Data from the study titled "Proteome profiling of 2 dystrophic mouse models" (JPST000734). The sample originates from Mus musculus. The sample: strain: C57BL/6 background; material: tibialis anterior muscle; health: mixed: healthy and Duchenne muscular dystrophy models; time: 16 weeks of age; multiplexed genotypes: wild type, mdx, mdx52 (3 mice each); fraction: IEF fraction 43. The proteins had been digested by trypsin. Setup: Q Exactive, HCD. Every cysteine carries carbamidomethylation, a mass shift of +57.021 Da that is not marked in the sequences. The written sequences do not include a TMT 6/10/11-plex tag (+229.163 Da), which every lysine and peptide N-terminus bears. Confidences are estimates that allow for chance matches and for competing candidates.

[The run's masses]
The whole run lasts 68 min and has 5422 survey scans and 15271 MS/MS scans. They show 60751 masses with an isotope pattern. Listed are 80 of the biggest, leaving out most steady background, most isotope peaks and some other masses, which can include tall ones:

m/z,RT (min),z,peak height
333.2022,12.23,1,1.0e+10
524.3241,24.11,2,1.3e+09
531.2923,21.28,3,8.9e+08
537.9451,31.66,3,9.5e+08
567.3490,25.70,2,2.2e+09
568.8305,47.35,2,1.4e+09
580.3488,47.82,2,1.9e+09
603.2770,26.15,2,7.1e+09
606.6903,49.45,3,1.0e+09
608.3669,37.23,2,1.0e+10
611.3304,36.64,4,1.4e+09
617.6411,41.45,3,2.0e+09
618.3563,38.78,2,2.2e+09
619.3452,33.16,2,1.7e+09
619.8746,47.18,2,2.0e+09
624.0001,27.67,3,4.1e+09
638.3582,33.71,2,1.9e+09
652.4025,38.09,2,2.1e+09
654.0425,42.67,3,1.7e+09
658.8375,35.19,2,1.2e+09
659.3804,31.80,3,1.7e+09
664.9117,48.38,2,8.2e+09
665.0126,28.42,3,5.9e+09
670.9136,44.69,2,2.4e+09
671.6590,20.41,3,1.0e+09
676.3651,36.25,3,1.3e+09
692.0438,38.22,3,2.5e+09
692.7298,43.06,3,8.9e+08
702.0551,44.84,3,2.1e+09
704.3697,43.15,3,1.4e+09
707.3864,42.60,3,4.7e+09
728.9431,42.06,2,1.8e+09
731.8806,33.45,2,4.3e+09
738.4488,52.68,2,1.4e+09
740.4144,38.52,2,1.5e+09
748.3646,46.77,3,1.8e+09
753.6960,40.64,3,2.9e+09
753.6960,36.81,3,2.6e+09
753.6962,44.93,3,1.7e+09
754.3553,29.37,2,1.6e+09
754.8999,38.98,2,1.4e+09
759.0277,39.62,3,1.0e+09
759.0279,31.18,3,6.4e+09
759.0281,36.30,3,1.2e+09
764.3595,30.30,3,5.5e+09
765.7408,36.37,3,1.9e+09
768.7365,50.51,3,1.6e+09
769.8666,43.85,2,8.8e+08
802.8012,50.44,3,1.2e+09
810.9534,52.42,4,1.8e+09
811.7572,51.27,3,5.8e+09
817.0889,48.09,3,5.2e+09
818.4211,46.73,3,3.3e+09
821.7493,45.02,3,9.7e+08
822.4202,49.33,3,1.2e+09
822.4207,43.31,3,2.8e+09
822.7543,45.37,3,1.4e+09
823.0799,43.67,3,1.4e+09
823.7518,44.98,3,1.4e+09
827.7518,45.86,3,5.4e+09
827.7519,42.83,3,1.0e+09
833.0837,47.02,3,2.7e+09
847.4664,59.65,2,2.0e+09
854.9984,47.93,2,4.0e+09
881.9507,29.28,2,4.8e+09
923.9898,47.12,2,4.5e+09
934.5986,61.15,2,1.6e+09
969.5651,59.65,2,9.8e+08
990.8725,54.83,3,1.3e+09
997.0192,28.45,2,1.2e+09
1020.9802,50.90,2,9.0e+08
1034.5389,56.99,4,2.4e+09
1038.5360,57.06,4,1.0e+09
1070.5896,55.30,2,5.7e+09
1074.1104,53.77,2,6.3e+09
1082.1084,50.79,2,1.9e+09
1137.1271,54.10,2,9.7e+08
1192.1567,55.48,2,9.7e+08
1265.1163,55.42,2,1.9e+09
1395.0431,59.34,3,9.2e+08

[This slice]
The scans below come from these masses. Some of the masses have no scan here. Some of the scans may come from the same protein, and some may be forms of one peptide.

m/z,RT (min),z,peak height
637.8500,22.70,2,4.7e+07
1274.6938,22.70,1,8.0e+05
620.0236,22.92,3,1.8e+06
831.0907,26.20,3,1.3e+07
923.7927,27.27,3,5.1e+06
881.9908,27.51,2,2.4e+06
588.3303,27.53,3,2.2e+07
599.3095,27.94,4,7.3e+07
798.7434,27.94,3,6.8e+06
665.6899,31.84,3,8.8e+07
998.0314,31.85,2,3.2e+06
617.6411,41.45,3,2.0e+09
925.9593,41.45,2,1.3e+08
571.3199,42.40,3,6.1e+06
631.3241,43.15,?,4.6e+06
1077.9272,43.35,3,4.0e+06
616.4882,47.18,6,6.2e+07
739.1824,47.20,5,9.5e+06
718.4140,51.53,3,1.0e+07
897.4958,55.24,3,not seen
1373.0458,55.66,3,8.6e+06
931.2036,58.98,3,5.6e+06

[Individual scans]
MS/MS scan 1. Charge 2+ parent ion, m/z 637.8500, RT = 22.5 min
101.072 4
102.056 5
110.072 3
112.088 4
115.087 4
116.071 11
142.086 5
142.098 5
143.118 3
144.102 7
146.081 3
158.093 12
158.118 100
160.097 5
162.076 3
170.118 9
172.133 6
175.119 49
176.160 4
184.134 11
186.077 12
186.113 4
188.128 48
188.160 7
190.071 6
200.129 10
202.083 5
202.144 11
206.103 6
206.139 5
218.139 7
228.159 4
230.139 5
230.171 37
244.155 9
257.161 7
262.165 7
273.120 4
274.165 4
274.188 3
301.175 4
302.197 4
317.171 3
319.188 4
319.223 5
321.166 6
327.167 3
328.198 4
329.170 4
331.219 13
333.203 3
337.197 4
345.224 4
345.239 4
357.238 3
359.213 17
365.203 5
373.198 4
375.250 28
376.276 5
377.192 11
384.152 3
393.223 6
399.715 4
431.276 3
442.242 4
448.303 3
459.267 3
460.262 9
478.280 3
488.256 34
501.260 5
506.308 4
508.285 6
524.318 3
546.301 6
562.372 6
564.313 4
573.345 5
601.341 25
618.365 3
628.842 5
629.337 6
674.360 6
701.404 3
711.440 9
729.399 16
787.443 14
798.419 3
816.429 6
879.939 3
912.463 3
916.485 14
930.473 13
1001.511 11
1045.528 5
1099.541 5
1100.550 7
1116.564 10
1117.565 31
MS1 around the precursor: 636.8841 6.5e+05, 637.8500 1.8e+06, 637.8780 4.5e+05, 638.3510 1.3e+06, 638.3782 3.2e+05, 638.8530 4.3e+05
Fragment assignments: 175.119 -> y1 +R | 274.188 -> y2 +V | 345.224 -> y3 +A | 459.267 -> y4 +N | 230.139 -> y4(2+) | 546.301 -> y5 +S | 674.360 -> y6 +Q | 787.443 -> y7 +I | 916.485 -> y8 +E | 359.213 -> b1 +E | 488.256 -> b2 +E | 601.341 -> b3 +I | 729.399 -> b4 +Q | 816.429 -> b5 +S | 930.473 -> b6 +N | 1001.511 -> b7 +A | 158.093 -> y1-NH3 | 257.161 -> y2-NH3 | 328.198 -> y3-NH3 | 442.242 -> y4-NH3 | 329.170 -> y6-NH3(2+) | 798.419 -> b5-H2O | 912.463 -> b6-H2O | 331.219 -> a1 | 460.262 -> a2 | 573.345 -> a3 | 701.404 -> a4 | 628.842 -> parent-H2O(2+) | 629.337 -> parent-NH3(2+) | 273.120 -> int. SNA | 101.072 -> immonium Q | 102.056 -> immonium E | 112.088 -> immonium R-NH3 | 230.171 -> cleaved tag
Possible sequences:
* EEIQSNAVR: almost certain, 99%

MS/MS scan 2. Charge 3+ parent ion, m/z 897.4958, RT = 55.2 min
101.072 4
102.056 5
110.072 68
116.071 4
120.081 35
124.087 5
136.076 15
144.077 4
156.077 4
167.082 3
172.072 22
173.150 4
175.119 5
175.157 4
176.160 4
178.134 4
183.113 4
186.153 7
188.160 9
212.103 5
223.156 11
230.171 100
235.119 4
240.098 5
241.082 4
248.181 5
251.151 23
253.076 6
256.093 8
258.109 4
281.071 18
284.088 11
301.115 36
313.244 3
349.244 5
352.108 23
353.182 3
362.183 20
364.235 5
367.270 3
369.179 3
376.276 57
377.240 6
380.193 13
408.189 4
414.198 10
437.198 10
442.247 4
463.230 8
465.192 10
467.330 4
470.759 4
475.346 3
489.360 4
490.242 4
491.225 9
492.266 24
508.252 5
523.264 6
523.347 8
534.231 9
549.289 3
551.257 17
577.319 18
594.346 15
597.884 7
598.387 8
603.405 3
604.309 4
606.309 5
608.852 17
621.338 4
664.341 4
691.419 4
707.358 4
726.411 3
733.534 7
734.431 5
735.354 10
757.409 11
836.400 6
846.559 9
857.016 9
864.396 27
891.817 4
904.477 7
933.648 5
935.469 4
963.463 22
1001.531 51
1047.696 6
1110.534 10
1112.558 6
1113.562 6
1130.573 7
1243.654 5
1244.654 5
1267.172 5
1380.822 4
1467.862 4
Fragment assignments: 376.276 -> y1 +K | 733.534 -> y2 +K | 367.270 -> y2(2+) | 933.648 -> y4 +SL | 467.330 -> y4(2+) | 1047.696 -> y5 +N | 597.884 -> y6(2+) +F | 1380.822 -> y8 +GE | 1467.862 -> y9 +S | 734.431 -> y9(2+) | 377.240 -> b1 +F | 492.266 -> b2 +D | 549.289 -> b3 +G | 606.309 -> b4 +G | 735.354 -> b5 +E | 864.396 -> b6 +E | 963.463 -> b7 +V | 1110.534 -> b8 +F | 349.244 -> a1 | 707.358 -> a5 | 836.400 -> a6 | 935.469 -> a7 | 891.817 -> parent-NH3(3+) | 102.056 -> immonium E | 120.081 -> immonium F | 230.171 -> cleaved tag | 598.387 -> y6(2+) 13C
Possible sequences:
* FDGGEEVFLSGEFNSLKK: almost certain, 99%

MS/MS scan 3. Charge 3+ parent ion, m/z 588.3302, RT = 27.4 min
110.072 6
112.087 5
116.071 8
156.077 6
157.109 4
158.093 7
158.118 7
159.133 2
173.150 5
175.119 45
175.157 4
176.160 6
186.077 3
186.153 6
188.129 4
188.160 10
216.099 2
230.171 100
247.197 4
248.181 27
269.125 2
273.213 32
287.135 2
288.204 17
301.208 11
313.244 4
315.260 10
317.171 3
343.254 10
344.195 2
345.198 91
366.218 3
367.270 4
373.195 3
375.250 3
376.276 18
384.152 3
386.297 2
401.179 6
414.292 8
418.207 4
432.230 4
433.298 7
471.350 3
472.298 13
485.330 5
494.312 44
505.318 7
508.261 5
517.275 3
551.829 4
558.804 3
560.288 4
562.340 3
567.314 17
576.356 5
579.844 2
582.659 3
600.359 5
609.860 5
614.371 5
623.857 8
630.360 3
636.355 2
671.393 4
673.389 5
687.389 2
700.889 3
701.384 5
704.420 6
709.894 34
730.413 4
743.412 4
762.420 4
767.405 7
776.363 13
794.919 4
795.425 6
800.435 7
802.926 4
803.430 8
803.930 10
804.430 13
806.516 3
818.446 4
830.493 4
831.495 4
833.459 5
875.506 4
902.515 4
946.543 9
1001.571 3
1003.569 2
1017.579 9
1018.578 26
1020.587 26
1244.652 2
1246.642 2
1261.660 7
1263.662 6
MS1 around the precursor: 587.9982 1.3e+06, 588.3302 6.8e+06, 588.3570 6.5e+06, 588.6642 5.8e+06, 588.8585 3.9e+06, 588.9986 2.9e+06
Fragment assignments: 175.119 -> y1 +R | 418.207 -> y3 +NE | 517.275 -> y4 +V | 630.360 -> y5 +L | 494.312 -> y6(2+) +K | 551.829 -> y7(2+) +D | 709.894 -> y10(2+) +SQT | 345.198 -> b1 +N(+0.98) | 432.230 -> b2 +S | 560.288 -> b3 +Q | 776.363 -> b5 +TD | 567.314 -> b6(2+) +K | 623.857 -> b7(2+) +L | 673.389 -> b8(2+) +V | 730.413 -> b9(2+) +N | 157.109 -> y1-H2O | 158.093 -> y1-NH3 | 287.135 -> y2-NH3 | 401.179 -> y3-NH3 | 700.889 -> y10-H2O(2+) | 701.384 -> y10-NH3(2+) | 558.804 -> b6-NH3(2+) | 582.659 -> parent-NH3(3+) | 112.087 -> immonium R-NH3 | 230.171 -> cleaved tag
Possible sequences:
* N(+0.98)SQTDKLVNER: almost certain, 99%

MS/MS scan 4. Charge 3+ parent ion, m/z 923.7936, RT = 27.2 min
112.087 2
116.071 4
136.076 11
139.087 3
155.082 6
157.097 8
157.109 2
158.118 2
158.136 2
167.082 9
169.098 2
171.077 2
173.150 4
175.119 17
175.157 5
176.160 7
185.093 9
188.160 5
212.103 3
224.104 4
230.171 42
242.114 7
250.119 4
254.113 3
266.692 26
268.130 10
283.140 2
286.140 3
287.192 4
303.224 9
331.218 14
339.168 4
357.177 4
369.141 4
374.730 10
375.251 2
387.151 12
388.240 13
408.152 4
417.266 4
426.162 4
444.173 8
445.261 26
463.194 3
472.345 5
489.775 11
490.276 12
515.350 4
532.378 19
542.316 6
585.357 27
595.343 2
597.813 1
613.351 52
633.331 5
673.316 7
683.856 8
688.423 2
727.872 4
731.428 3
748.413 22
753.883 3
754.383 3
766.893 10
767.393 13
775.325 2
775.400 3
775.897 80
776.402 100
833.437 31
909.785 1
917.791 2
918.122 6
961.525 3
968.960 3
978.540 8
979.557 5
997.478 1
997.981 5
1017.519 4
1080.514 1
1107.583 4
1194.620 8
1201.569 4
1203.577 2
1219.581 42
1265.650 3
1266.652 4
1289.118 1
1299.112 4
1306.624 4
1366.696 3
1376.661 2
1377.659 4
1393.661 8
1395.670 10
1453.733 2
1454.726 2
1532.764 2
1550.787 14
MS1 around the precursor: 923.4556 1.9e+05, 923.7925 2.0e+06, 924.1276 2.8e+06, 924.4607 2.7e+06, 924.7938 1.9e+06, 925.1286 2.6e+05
Fragment assignments: 175.119 -> y1 +R | 532.378 -> y2 +K | 266.692 -> y2(2+) | 374.730 -> y4(2+) +SE | 978.540 -> y6 +TE | 489.775 -> y6(2+) | 1107.583 -> y7 +E | 1194.620 -> y8 +S | 597.813 -> y8(2+) | 1265.650 -> y9 +A | 633.331 -> y9(2+) | 1366.696 -> y10 +T | 683.856 -> y10(2+) | 1453.733 -> y11 +S | 1550.787 -> y12 +P | 775.897 -> y12(2+) | 997.478 -> y17(2+) | 331.218 -> b1 +T | 388.240 -> b2 +G | 445.261 -> b3 +G | 542.316 -> b4 +P | 613.351 -> b5 +A | 833.437 -> b7 +YG | 1017.519 -> b9 +PS | 1219.581 -> b11 +SD | 157.109 -> y1-H2O | 515.350 -> y2-NH3 | 731.428 -> y4-NH3 | 961.525 -> y6-NH3 | 1532.764 -> y12-H2O | 766.893 -> y12-H2O(2+) | 595.343 -> b5-H2O | 1201.569 -> b11-H2O | 1289.118 -> b22-H2O(2+) | 303.224 -> a1 | 417.266 -> a3 | 585.357 -> a5 | 917.791 -> parent-H2O(3+) | 918.122 -> parent-NH3(3+) | 155.082 -> int. GP | 157.097 -> int. PS-CO | 167.082 -> int. PS-H2O | 169.098 -> int. PA | 185.093 -> int. PS | 212.103 -> int. GGP | 224.104 -> int. GPS-H2O | 242.114 -> int. GPS | 268.130 -> int. PST-H2O | 283.140 -> int. GGPA | 286.140 -> int. PST | 357.177 -> int. PSTA | 387.151 -> int. PSSD | 112.087 -> immonium R-NH3 | 136.076 -> immonium Y | 230.171 -> cleaved tag | 490.276 -> y6(2+) 13C | 767.393 -> y12-H2O(2+) 13C | 776.402 -> y12(2+) 13C | 1266.652 -> y9 13C | 1454.726 -> y11 13C
Possible sequences:
* TGGPAYGPSSDPSTASETESEKR: almost certain, 99%

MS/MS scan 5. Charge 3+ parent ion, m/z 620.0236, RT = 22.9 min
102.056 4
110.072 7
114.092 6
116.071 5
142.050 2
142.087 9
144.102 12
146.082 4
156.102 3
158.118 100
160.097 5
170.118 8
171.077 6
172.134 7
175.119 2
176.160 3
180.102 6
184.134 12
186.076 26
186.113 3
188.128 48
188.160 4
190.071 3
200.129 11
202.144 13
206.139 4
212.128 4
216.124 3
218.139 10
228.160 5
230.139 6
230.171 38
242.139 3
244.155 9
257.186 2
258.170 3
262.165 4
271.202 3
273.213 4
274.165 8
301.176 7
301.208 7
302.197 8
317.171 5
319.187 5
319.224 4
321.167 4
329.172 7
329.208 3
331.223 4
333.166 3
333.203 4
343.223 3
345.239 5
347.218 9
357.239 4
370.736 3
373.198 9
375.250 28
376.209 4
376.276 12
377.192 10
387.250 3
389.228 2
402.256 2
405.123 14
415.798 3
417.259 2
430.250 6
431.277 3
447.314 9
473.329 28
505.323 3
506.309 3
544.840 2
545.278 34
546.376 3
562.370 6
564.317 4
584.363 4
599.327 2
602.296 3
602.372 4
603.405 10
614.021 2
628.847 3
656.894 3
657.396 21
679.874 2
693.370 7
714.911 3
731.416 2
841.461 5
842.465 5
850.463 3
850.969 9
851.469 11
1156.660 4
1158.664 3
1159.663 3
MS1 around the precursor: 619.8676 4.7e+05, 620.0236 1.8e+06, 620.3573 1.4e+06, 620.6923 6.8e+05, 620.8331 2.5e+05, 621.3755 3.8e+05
Fragment assignments: 376.276 -> y1 +K | 473.329 -> y2 +P | 602.372 -> y3 +E | 731.416 -> y4 +E | 544.840 -> y5(2+) +K | 657.396 -> y8(2+) +GPA | 714.911 -> y9(2+) +D | 301.208 -> b1 +A | 430.250 -> b2 +E | 545.278 -> b3 +D | 602.296 -> b4 +G | 628.847 -> b8(2+) | 693.370 -> b9(2+) +E | 584.363 -> y3-H2O | 273.213 -> a1 | 402.256 -> a2 | 614.021 -> parent-H2O(3+) | 102.056 -> immonium E | 230.171 -> cleaved tag
Possible sequences:
* AEDGPAKEEPK: almost certain, 99%

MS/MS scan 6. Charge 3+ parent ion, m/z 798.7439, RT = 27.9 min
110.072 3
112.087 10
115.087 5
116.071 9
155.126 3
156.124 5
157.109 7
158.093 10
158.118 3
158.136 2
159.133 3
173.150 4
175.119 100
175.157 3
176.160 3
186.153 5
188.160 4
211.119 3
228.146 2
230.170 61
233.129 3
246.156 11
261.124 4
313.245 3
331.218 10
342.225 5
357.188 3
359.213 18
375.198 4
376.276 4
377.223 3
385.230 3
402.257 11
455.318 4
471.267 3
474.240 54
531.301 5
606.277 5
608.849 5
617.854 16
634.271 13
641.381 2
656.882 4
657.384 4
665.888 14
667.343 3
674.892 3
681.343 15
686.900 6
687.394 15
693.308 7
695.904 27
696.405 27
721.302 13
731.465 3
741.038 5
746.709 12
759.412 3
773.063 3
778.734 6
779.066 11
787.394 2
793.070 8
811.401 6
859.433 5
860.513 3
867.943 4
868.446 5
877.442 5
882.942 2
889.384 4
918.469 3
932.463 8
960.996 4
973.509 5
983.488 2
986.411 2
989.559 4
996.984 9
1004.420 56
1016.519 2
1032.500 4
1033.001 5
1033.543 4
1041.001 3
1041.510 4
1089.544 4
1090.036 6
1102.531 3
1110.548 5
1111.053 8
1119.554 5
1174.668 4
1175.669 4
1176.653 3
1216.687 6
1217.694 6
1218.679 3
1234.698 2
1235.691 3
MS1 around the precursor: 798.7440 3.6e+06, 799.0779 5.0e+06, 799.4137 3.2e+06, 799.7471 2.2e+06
Fragment assignments: 175.119 -> y1 +R | 331.218 -> y2 +R | 402.257 -> y3 +A | 531.301 -> y4 +E | 1033.543 -> y8 | 695.904 -> y9(2+) +K | 960.996 -> y14(2+) | 359.213 -> b1 +E | 474.240 -> b2 +D | 634.271 -> b3 +C | 721.302 -> b4 +S | 1004.420 -> b7 +PAD | 681.343 -> b8(2+) +K | 811.401 -> b10(2+) +PY | 867.943 -> b11(2+) +I | 932.463 -> b12(2+) +E | 996.984 -> b13(2+) +E | 1032.500 -> b14(2+) +A | 1110.548 -> b15(2+) +R | 157.109 -> y1-H2O | 158.093 -> y1-NH3 | 385.230 -> y3-NH3 | 1016.519 -> y8-NH3 | 686.900 -> y9-H2O(2+) | 687.394 -> y9-NH3(2+) | 986.411 -> b7-H2O | 859.433 -> b11-NH3(2+) | 606.277 -> a3 | 693.308 -> a4 | 793.070 -> parent-NH3(3+) | 228.146 -> int. AR | 233.129 -> int. PY-CO | 261.124 -> int. PY | 357.188 -> int. EAR | 455.318 -> int. KP | 641.381 -> int. PADK | 731.465 -> int. KPYI | 112.087 -> immonium R-NH3 | 230.170 -> cleaved tag | 696.405 -> y9(2+) 13C | 868.446 -> b11(2+) 13C | 1033.001 -> b14(2+) 13C | 1111.053 -> b15(2+) 13C
Possible sequences:
* EDCSPADKPYIEEARR: almost certain, 99%

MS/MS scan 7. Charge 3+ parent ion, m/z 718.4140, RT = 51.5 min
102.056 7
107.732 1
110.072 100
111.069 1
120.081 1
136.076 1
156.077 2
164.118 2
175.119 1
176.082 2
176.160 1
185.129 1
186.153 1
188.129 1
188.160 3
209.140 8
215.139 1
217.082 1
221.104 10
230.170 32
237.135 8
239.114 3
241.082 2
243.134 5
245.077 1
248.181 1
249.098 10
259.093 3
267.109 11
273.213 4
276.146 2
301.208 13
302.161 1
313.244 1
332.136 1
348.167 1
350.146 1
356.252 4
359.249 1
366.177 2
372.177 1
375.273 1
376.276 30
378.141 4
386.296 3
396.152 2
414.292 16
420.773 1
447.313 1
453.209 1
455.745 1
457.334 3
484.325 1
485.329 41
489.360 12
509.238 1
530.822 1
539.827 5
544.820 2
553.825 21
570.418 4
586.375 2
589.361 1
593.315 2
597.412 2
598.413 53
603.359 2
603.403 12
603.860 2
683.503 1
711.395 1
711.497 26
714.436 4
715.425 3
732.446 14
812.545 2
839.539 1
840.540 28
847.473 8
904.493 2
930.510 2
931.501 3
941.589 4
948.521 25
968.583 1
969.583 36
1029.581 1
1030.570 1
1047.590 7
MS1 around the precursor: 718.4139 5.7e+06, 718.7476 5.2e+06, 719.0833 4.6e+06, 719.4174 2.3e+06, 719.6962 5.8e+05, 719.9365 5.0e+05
Fragment assignments: 376.276 -> y1 +K | 489.360 -> y2 +L | 603.403 -> y3 +N | 732.446 -> y4 +E | 847.473 -> y5 +D | 948.521 -> y6 +T | 1047.590 -> y7 +V | 301.208 -> b1 +A | 414.292 -> b2 +L | 485.329 -> b3 +A | 598.413 -> b4 +I | 711.497 -> b5 +L | 840.540 -> b6 +E | 969.583 -> b7 +E | 553.825 -> b8(2+) +H | 603.359 -> b9(2+) +V | 711.395 -> b11(2+) +TD | 359.249 -> y1-NH3 | 586.375 -> y3-NH3 | 714.436 -> y4-H2O | 715.425 -> y4-NH3 | 930.510 -> y6-H2O | 931.501 -> y6-NH3 | 1029.581 -> y7-H2O | 1030.570 -> y7-NH3 | 544.820 -> b8-H2O(2+) | 273.213 -> a1 | 386.296 -> a2 | 457.334 -> a3 | 570.418 -> a4 | 683.503 -> a5 | 812.545 -> a6 | 941.589 -> a7 | 185.129 -> int. LA | 209.140 -> int. HV-CO | 215.139 -> int. LE-CO | 217.082 -> int. TD | 237.135 -> int. HV | 239.114 -> int. EH-CO | 241.082 -> int. EE-H2O | 243.134 -> int. LE | 245.077 -> int. DE | 249.098 -> int. EH-H2O | 259.093 -> int. EE | 267.109 -> int. EH | 348.167 -> int. EHV-H2O | 366.177 -> int. EHV | 372.177 -> int. LEE | 378.141 -> int. EEH-H2O | 396.152 -> int. EEH | 453.209 -> int. HVTD | 509.238 -> int. LEEH | 102.056 -> immonium E | 110.072 -> immonium H | 230.170 -> cleaved tag | 603.860 -> b9(2+) 13C
Possible sequences:
* ALAILEEHVTDENLK: almost certain, 99%

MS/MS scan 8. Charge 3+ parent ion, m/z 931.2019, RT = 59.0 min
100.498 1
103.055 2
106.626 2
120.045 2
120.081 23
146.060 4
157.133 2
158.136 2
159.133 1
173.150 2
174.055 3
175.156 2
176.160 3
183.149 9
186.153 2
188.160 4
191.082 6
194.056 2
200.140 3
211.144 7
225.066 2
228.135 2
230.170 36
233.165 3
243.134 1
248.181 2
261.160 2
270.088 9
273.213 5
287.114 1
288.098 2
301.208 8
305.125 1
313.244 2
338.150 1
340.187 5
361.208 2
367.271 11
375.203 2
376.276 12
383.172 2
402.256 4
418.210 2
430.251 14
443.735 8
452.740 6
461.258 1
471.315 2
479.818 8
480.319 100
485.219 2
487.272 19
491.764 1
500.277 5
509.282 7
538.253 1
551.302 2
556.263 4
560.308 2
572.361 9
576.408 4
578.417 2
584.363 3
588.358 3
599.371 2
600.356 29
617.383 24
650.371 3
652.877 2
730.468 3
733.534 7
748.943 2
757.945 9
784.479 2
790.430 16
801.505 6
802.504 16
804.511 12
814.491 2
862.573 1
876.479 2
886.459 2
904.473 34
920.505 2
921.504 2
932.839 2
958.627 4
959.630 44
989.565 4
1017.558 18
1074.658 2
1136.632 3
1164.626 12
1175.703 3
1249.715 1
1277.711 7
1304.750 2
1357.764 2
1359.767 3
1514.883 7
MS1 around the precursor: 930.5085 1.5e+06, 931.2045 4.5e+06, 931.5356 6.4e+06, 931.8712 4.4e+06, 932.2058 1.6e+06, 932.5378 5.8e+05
Fragment assignments: 376.276 -> y1 +K | 733.534 -> y2 +K | 367.271 -> y2(2+) | 862.573 -> y3 +E | 959.630 -> y4 +P | 480.319 -> y4(2+) | 1074.658 -> y5 +D | 1175.703 -> y6 +T | 588.358 -> y6(2+) | 1304.750 -> y7 +E | 652.877 -> y7(2+) | 1514.883 -> y9 +PL | 757.945 -> y9(2+) | 814.491 -> y10(2+) +L | 301.208 -> b1 +A | 430.251 -> b2 +E | 487.272 -> b3 +G | 600.356 -> b4 +L | 790.430 -> b5 +W(+3.99) | 904.473 -> b6 +N | 1017.558 -> b7 +L | 1164.626 -> b8 +F | 1277.711 -> b9 +L | 471.315 -> y4-H2O(2+) | 748.943 -> y9-H2O(2+) | 886.459 -> b6-H2O | 273.213 -> a1 | 402.256 -> a2 | 572.361 -> a4 | 876.479 -> a6 | 989.565 -> a7 | 1136.632 -> a8 | 1249.715 -> a9 | 183.149 -> int. LP-CO | 200.140 -> int. NL-CO | 211.144 -> int. LP | 228.135 -> int. NL | 233.165 -> int. LF-CO | 243.134 -> int. LE | 261.160 -> int. LF | 305.125 -> int. W(+3.99)N | 340.187 -> int. PLE | 375.203 -> int. NLF | 418.210 -> int. LW(+3.99)N | 556.263 -> int. PLETD | 584.363 -> int. PEK | 120.081 -> immonium F | 230.170 -> cleaved tag
Possible sequences:
* AEGLW(+3.99)NLFLPLETDPEKK: highly likely, 90%

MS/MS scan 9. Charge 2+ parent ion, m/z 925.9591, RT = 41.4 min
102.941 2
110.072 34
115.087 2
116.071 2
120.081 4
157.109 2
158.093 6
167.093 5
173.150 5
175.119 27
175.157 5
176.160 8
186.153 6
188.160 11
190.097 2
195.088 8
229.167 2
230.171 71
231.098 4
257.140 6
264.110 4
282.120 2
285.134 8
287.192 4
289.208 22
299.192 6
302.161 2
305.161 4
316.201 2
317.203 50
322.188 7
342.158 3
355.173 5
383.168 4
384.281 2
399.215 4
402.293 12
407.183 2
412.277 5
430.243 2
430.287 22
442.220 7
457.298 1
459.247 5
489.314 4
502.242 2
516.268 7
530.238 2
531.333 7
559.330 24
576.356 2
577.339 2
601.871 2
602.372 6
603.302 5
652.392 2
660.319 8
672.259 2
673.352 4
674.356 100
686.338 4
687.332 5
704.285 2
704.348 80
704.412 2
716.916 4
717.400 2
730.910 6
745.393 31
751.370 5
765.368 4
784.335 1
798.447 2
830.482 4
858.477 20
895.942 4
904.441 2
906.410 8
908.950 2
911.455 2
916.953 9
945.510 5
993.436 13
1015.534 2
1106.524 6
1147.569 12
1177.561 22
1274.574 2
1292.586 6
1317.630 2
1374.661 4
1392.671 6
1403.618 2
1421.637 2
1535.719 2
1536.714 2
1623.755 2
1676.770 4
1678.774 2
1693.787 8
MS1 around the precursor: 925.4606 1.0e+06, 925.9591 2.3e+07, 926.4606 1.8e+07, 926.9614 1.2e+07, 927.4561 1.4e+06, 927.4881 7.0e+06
Fragment assignments: 175.119 -> y1 +R | 322.188 -> y2 +F | 459.247 -> y3 +H | 516.268 -> y4 +G | 603.302 -> y5 +S | 704.348 -> y6 +T | 906.410 -> y8 +SD | 993.436 -> y9 +S | 1106.524 -> y10 +L | 1177.561 -> y11 +A | 1292.586 -> y12 +D | 1421.637 -> y13 +E | 317.203 -> b1 +S | 430.287 -> b2 +L | 559.330 -> b3 +E | 674.356 -> b4 +D | 745.393 -> b5 +A | 858.477 -> b6 +L | 945.510 -> b7 +S | 1147.569 -> b9 +SD | 1392.671 -> b12 +TSG | 765.368 -> b13(2+) +H | 157.109 -> y1-H2O | 158.093 -> y1-NH3 | 305.161 -> y2-NH3 | 442.220 -> y3-NH3 | 686.338 -> y6-H2O | 1274.574 -> y12-H2O | 1403.618 -> y13-H2O | 412.277 -> b2-H2O | 1317.630 -> b11-H2O | 1374.661 -> b12-H2O | 289.208 -> a1 | 402.293 -> a2 | 531.333 -> a3 | 717.400 -> a5 | 830.482 -> a6 | 916.953 -> parent-H2O(2+) | 167.093 -> int. GH-CO | 195.088 -> int. GH | 257.140 -> int. HF-CO | 264.110 -> int. SGH-H2O | 282.120 -> int. SGH | 285.134 -> int. HF | 342.158 -> int. GHF | 383.168 -> int. TSGH | 110.072 -> immonium H | 120.081 -> immonium F | 230.171 -> cleaved tag
Possible sequences:
* SLEDALSSDTSGHFR: almost certain, 99%

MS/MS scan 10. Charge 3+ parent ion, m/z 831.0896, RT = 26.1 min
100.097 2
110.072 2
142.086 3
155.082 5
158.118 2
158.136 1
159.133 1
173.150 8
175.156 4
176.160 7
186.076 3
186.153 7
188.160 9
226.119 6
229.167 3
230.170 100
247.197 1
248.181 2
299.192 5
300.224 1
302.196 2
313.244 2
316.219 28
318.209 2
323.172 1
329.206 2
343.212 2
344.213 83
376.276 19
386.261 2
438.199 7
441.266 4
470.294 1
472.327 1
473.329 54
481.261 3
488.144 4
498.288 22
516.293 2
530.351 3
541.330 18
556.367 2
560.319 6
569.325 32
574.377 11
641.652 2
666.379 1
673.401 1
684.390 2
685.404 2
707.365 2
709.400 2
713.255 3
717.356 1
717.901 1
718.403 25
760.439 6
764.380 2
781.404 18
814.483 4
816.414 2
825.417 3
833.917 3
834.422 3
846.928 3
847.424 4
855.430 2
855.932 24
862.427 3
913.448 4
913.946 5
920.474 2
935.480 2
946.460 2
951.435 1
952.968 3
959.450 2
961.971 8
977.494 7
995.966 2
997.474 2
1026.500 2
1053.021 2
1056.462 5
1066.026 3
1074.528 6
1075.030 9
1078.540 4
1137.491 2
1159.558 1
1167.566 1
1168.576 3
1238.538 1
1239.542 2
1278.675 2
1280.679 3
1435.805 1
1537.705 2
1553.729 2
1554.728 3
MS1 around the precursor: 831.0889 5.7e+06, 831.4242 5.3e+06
Fragment assignments: 376.276 -> y1 +K | 473.329 -> y2 +P | 574.377 -> y3 +T | 760.439 -> y5 +GE | 920.474 -> y6 +C | 977.494 -> y7 +G | 1078.540 -> y8 +T | 1435.805 -> y9 +K | 718.403 -> y9(2+) | 855.932 -> y11(2+) +CD | 913.448 -> y12(2+) +N(+0.98) | 961.971 -> y13(2+) +P | 1074.528 -> y16(2+) +PGA | 344.213 -> b1 +N | 441.266 -> b2 +P | 498.288 -> b3 +G | 569.325 -> b4 +A | 666.379 -> b5 +P | 781.404 -> b6 +N(+0.98) | 1056.462 -> b8 +CD | 707.365 -> b9(2+) +K | 959.450 -> b14(2+) | 556.367 -> y3-H2O | 685.404 -> y4-H2O | 343.212 -> y4-H2O(2+) | 709.400 -> y9-H2O(2+) | 846.928 -> y11-H2O(2+) | 847.424 -> y11-NH3(2+) | 952.968 -> y13-H2O(2+) | 481.261 -> b3-NH3 | 764.380 -> b6-NH3 | 316.219 -> a1 | 470.294 -> a3 | 541.330 -> a4 | 825.417 -> parent-NH3(3+) | 155.082 -> int. PG | 226.119 -> int. PGA | 323.172 -> int. PGAP | 438.199 -> int. PGAPN(+0.98) | 488.144 -> int. PN(+0.98)CD | 230.170 -> cleaved tag | 913.946 -> y12(2+) 13C | 1075.030 -> y16(2+) 13C
Possible sequences:
* NPGAPN(+0.98)CDKTGCGETPK: almost certain, 99%

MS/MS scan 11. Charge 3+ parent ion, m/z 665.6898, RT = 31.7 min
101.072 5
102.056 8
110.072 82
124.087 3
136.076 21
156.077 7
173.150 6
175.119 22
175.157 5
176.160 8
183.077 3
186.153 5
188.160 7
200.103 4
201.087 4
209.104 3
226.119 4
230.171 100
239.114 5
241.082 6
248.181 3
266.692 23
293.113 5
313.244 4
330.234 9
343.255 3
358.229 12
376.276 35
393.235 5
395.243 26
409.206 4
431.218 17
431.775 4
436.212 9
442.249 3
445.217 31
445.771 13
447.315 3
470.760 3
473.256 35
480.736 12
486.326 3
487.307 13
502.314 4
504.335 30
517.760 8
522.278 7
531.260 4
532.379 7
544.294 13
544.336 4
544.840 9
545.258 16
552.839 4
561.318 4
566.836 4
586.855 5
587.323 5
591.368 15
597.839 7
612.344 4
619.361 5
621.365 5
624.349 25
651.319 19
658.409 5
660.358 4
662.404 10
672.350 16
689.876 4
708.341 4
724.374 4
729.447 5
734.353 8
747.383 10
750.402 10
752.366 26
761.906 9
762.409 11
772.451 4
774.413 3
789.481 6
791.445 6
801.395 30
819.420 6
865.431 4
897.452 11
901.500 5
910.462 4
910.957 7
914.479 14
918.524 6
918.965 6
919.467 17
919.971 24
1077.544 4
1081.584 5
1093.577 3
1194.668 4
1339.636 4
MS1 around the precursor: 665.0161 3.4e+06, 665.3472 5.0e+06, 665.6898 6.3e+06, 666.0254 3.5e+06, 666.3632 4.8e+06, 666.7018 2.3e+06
Fragment assignments: 175.119 -> y1 +R | 532.379 -> y2 +K | 266.692 -> y2(2+) | 789.481 -> y5 +AGE | 395.243 -> y5(2+) | 918.524 -> y6 +E | 1081.584 -> y7 +Y | 1194.668 -> y8 +L | 597.839 -> y8(2+) | 761.906 -> y11(2+) +AQE | 819.420 -> y12(2+) +D | 358.229 -> b1 +Q | 473.256 -> b2 +D | 544.294 -> b3 +A | 672.350 -> b4 +Q | 801.395 -> b5 +E | 914.479 -> b6 +L | 1077.544 -> b7 +Y | 772.451 -> y5-NH3 | 901.500 -> y6-NH3 | 897.452 -> b6-NH3 | 330.234 -> a1 | 101.072 -> immonium Q | 102.056 -> immonium E | 136.076 -> immonium Y | 230.171 -> cleaved tag | 762.409 -> y11(2+) 13C
Possible sequences:
* QDAQELYEAGEKR: almost certain, 99%

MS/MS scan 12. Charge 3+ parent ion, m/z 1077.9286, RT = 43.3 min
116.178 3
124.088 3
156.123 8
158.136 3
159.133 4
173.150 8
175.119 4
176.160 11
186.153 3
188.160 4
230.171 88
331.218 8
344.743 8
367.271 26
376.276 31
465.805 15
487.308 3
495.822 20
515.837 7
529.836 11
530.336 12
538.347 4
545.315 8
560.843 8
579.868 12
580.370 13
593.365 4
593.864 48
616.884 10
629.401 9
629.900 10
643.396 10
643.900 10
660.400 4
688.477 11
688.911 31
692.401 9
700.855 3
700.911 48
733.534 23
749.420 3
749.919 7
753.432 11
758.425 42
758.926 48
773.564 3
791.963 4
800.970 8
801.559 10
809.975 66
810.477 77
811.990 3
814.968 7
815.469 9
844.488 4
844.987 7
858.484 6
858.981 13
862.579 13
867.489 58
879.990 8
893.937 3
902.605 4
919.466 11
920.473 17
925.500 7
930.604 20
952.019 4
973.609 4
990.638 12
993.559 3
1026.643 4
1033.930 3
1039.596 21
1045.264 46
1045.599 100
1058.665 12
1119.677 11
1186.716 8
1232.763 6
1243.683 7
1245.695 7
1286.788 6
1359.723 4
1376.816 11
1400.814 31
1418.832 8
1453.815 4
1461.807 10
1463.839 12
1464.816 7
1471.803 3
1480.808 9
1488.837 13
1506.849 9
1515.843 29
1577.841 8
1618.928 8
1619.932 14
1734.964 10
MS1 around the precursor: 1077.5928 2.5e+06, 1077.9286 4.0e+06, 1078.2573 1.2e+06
Fragment assignments: no assignments
Possible sequences: no peptide assigned

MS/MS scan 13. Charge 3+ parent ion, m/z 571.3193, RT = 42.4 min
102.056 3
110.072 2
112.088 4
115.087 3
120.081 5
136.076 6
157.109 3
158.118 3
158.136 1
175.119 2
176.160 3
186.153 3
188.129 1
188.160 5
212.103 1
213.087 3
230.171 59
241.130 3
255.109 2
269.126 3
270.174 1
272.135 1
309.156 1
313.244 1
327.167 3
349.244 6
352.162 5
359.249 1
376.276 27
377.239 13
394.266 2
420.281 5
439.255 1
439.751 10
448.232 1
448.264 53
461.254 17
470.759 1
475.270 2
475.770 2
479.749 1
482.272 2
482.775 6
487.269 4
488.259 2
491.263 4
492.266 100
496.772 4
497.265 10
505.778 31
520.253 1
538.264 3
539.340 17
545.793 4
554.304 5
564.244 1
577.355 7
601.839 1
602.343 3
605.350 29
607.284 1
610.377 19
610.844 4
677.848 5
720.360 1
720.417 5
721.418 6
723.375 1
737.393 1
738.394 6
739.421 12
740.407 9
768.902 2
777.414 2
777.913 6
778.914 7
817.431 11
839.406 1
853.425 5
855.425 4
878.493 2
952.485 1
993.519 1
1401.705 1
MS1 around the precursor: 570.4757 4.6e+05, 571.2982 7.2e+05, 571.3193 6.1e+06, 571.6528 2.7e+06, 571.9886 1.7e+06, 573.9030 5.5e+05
Fragment assignments: 376.276 -> y1 +K | 539.340 -> y2 +Y | 270.174 -> y2(2+) | 610.377 -> y3 +A | 739.421 -> y4 +E | 448.264 -> y5(2+) +R | 505.778 -> y6(2+) +N(+0.98) | 554.304 -> y7(2+) +P | 610.844 -> y8(2+) +L | 377.239 -> b1 +F | 492.266 -> b2 +D | 605.350 -> b3 +L | 817.431 -> b5 +PN(+0.98) | 487.269 -> b6(2+) +R | 359.249 -> y1-NH3 | 878.493 -> y5-NH3 | 439.255 -> y5-H2O(2+) | 439.751 -> y5-NH3(2+) | 993.519 -> y6-NH3 | 496.772 -> y6-H2O(2+) | 497.265 -> y6-NH3(2+) | 545.793 -> y7-NH3(2+) | 601.839 -> y8-H2O(2+) | 349.244 -> a1 | 577.355 -> a3 | 213.087 -> int. PN(+0.98) | 272.135 -> int. N(+0.98)R | 482.272 -> int. LPN(+0.98)R | 520.253 -> int. REAY | 102.056 -> immonium E | 112.088 -> immonium R-NH3 | 120.081 -> immonium F | 136.076 -> immonium Y | 230.171 -> cleaved tag
Possible sequences:
* FDLPN(+0.98)REAYK: almost certain, 99%

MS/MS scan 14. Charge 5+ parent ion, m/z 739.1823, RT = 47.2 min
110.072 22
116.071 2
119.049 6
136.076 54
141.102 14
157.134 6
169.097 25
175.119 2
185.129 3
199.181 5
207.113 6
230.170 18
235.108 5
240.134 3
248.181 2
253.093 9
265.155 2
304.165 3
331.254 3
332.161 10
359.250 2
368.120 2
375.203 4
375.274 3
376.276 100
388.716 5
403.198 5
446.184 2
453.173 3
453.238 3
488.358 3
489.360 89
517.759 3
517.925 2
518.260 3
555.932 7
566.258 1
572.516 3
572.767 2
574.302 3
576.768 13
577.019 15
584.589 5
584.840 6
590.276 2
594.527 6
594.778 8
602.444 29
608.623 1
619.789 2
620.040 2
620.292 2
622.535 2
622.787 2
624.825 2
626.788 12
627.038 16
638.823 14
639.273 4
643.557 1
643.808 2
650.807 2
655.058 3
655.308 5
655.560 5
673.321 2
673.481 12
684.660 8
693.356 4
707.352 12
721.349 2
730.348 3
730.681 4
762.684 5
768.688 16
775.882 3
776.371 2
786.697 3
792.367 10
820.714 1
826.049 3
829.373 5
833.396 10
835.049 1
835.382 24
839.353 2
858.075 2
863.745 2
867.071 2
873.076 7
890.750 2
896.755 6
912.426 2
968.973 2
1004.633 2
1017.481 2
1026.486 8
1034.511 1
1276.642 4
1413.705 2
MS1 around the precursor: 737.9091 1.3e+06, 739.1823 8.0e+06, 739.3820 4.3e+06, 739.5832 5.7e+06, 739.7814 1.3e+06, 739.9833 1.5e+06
Fragment assignments: 376.276 -> y1 +K | 489.360 -> y2 +L | 602.444 -> y3 +L | 673.481 -> y4 +A | 1004.633 -> y7 +PAY | 388.716 -> b4(2+) | 453.238 -> b5(2+) +E | 1034.511 -> b6 +E | 517.759 -> b6(2+) | 574.302 -> b7(2+) +L | 1276.642 -> b8 +E | 638.823 -> b8(2+) | 1413.705 -> b9 +H | 707.352 -> b9(2+) | 775.882 -> b10(2+) +H | 833.396 -> b11(2+) +D | 555.932 -> b11(3+) | 912.426 -> b13(2+) +TG | 608.623 -> b13(3+) | 968.973 -> b14(2+) +L | 1026.486 -> b15(2+) +D | 684.660 -> b15(3+) | 730.348 -> b16(3+) +H | 768.688 -> b17(3+) +D | 792.367 -> b18(3+) +A | 835.382 -> b19(3+) +E | 873.076 -> b20(3+) +L | 896.755 -> b21(3+) +A | 359.250 -> y1-NH3 | 1017.481 -> b6-NH3 | 141.102 -> int. AP-CO | 157.134 -> int. LA-CO | 169.097 -> int. AP | 185.129 -> int. LA | 207.113 -> int. AY-CO | 235.108 -> int. AY | 240.134 -> int. APA | 253.093 -> int. HD | 332.161 -> int. PAY | 368.120 -> int. DHD | 403.198 -> int. APAY | 453.173 -> int. HDAE | 110.072 -> immonium H | 136.076 -> immonium Y | 230.170 -> cleaved tag | 518.260 -> b6(2+) 13C | 730.681 -> b16(3+) 13C
Possible sequences:
* QFRDEELEHHDTGLDHDAELAPAYALLK: almost certain, 99%

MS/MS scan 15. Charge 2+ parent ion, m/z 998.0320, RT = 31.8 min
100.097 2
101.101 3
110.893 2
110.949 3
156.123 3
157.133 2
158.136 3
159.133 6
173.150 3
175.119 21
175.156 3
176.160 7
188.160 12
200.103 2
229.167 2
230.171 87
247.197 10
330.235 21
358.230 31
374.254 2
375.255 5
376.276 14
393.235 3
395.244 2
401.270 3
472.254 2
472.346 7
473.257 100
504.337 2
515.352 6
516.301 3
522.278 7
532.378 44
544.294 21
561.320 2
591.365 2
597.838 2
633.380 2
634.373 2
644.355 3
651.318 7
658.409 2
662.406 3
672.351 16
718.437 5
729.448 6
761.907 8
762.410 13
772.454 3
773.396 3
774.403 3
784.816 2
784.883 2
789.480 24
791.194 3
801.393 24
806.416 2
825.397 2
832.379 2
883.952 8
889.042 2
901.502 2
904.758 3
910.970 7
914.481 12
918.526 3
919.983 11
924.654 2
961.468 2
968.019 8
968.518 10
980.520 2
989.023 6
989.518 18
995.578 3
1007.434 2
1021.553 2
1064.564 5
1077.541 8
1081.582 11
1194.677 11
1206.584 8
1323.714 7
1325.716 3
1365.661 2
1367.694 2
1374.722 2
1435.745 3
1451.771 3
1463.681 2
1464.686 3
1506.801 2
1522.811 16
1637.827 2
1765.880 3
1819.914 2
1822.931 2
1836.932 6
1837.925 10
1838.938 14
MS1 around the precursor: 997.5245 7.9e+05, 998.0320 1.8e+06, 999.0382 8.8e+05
The same neutral mass as scan 11, in a different charge state and at about the same time. Shared peaks include that scan's y1, y2, y5, y6, y7, y8, y8(2+) and y11(2+).
Fragment assignments: 175.119 -> y1 +R | 532.378 -> y2 +K | 718.437 -> y4 +GE | 789.480 -> y5 +A | 918.526 -> y6 +E | 1081.582 -> y7 +Y | 1194.677 -> y8 +L | 597.838 -> y8(2+) | 1323.714 -> y9 +E | 1451.771 -> y10 +Q | 1522.811 -> y11 +A | 761.907 -> y11(2+) | 1637.827 -> y12 +D | 358.230 -> b1 +Q | 473.257 -> b2 +D | 544.294 -> b3 +A | 672.351 -> b4 +Q | 801.393 -> b5 +E | 914.481 -> b6 +L | 1077.541 -> b7 +Y | 1206.584 -> b8 +E | 1463.681 -> b11 +AGE | 910.970 -> b12(2+) +K | 515.352 -> y2-NH3 | 772.454 -> y5-NH3 | 901.502 -> y6-NH3 | 1064.564 -> y7-NH3 | 330.235 -> a1 | 516.301 -> a3 | 644.355 -> a4 | 773.396 -> a5 | 989.023 -> parent-H2O(2+) | 989.518 -> parent-NH3(2+) | 200.103 -> int. AQ | 230.171 -> cleaved tag | 762.410 -> y11(2+) 13C | 1464.686 -> b11 13C
Possible sequences:
* QDAQELYEAGEKR: almost certain, 99%

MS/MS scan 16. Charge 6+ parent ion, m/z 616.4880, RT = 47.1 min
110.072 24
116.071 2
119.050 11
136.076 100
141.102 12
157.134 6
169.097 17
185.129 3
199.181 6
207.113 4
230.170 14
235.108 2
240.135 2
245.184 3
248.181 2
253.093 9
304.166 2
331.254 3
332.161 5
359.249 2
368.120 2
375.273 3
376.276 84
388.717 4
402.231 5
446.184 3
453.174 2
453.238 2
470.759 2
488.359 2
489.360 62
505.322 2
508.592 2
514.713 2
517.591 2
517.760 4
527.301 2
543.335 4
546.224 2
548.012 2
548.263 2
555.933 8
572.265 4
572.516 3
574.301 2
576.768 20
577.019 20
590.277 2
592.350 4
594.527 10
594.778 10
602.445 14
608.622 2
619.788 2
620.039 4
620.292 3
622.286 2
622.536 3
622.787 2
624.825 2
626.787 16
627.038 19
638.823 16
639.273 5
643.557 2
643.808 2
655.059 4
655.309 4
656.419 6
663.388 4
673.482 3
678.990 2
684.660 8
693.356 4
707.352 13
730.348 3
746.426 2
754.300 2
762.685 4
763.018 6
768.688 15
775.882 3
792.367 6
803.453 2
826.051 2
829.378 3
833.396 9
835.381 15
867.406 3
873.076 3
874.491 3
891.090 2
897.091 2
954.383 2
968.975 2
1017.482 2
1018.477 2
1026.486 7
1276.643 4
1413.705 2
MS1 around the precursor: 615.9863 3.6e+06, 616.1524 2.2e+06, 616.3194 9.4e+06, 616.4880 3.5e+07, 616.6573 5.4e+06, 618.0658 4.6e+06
Fragment assignments: 376.276 -> y1 +K | 489.360 -> y2 +L | 245.184 -> y2(2+) | 602.445 -> y3 +L | 673.482 -> y4 +A | 388.717 -> b4(2+) | 453.238 -> b5(2+) +E | 517.760 -> b6(2+) +E | 574.301 -> b7(2+) +L | 1276.643 -> b8 +E | 638.823 -> b8(2+) | 1413.705 -> b9 +H | 707.352 -> b9(2+) | 775.882 -> b10(2+) +H | 517.591 -> b10(3+) | 833.396 -> b11(2+) +D | 555.933 -> b11(3+) | 608.622 -> b13(3+) +TG | 968.975 -> b14(2+) +L | 1026.486 -> b15(2+) +D | 684.660 -> b15(3+) | 730.348 -> b16(3+) +H | 768.688 -> b17(3+) +D | 792.367 -> b18(3+) +A | 835.381 -> b19(3+) +E | 873.076 -> b20(3+) +L | 359.249 -> y1-NH3 | 1017.482 -> b6-NH3 | 141.102 -> int. AP-CO | 157.134 -> int. LA-CO | 169.097 -> int. AP | 185.129 -> int. LA | 207.113 -> int. AY-CO | 235.108 -> int. AY | 240.135 -> int. APA | 253.093 -> int. HD | 332.161 -> int. PAY | 368.120 -> int. DHD | 453.174 -> int. HDAE | 110.072 -> immonium H | 136.076 -> immonium Y | 230.170 -> cleaved tag | 1018.477 -> b6-NH3 13C
Possible sequences:
* QFRDEELEHHDTGLDHDAELAPAYALLK as its M+2 isotope: almost certain, 99%

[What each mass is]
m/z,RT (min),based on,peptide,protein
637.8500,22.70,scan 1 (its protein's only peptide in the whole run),EEIQSNAVR,Xirp1 (rests on one peptide)
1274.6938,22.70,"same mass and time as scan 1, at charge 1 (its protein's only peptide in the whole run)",EEIQSNAVR,Xirp1 (rests on one peptide)
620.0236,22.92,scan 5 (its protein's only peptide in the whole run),AEDGPAKEEPK,Gap43 (rests on one peptide)
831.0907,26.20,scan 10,NPGAPN(+0.98)CDKTGCGETPK,Srl
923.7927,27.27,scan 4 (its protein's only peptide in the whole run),TGGPAYGPSSDPSTASETESEKR,Fxr2 (rests on one peptide)
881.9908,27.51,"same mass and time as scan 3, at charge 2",N(+0.98)SQTDKLVNER,Atp1a2
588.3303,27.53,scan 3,N(+0.98)SQTDKLVNER,Atp1a2
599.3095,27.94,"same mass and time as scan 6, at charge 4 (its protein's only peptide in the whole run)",EDCSPADKPYIEEARR,Cmbl (rests on one peptide)
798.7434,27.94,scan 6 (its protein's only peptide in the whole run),EDCSPADKPYIEEARR,Cmbl (rests on one peptide)
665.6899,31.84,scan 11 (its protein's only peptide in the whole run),QDAQELYEAGEKR,Anxa4 (rests on one peptide)
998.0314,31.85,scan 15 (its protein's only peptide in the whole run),QDAQELYEAGEKR,Anxa4 (rests on one peptide)
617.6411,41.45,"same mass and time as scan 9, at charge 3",SLEDALSSDTSGHFR,Anxa6
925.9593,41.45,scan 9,SLEDALSSDTSGHFR,Anxa6
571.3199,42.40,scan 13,FDLPN(+0.98)REAYK,Srl
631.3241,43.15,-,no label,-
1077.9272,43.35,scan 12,no label,-
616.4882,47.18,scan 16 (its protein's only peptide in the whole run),QFRDEELEHHDTGLDHDAELAPAYALLK as its M+2 isotope,Coq7 (rests on one peptide)
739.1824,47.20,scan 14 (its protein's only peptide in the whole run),QFRDEELEHHDTGLDHDAELAPAYALLK,Coq7 (rests on one peptide)
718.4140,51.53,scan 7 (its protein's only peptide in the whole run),ALAILEEHVTDENLK,Oxld1 (rests on one peptide)
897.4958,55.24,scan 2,FDGGEEVFLSGEFNSLKK,Decr1
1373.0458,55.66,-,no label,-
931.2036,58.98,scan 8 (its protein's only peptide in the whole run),AEGLW(+3.99)NLFLPLETDPEKK,Acad10 (rests on one peptide)

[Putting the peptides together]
- Scans 10 and 13: 2 peptides of Sarcalumenin (Srl, Q7TQ48). These scans cover residues 392-401 and 450-466 of its 472 residues.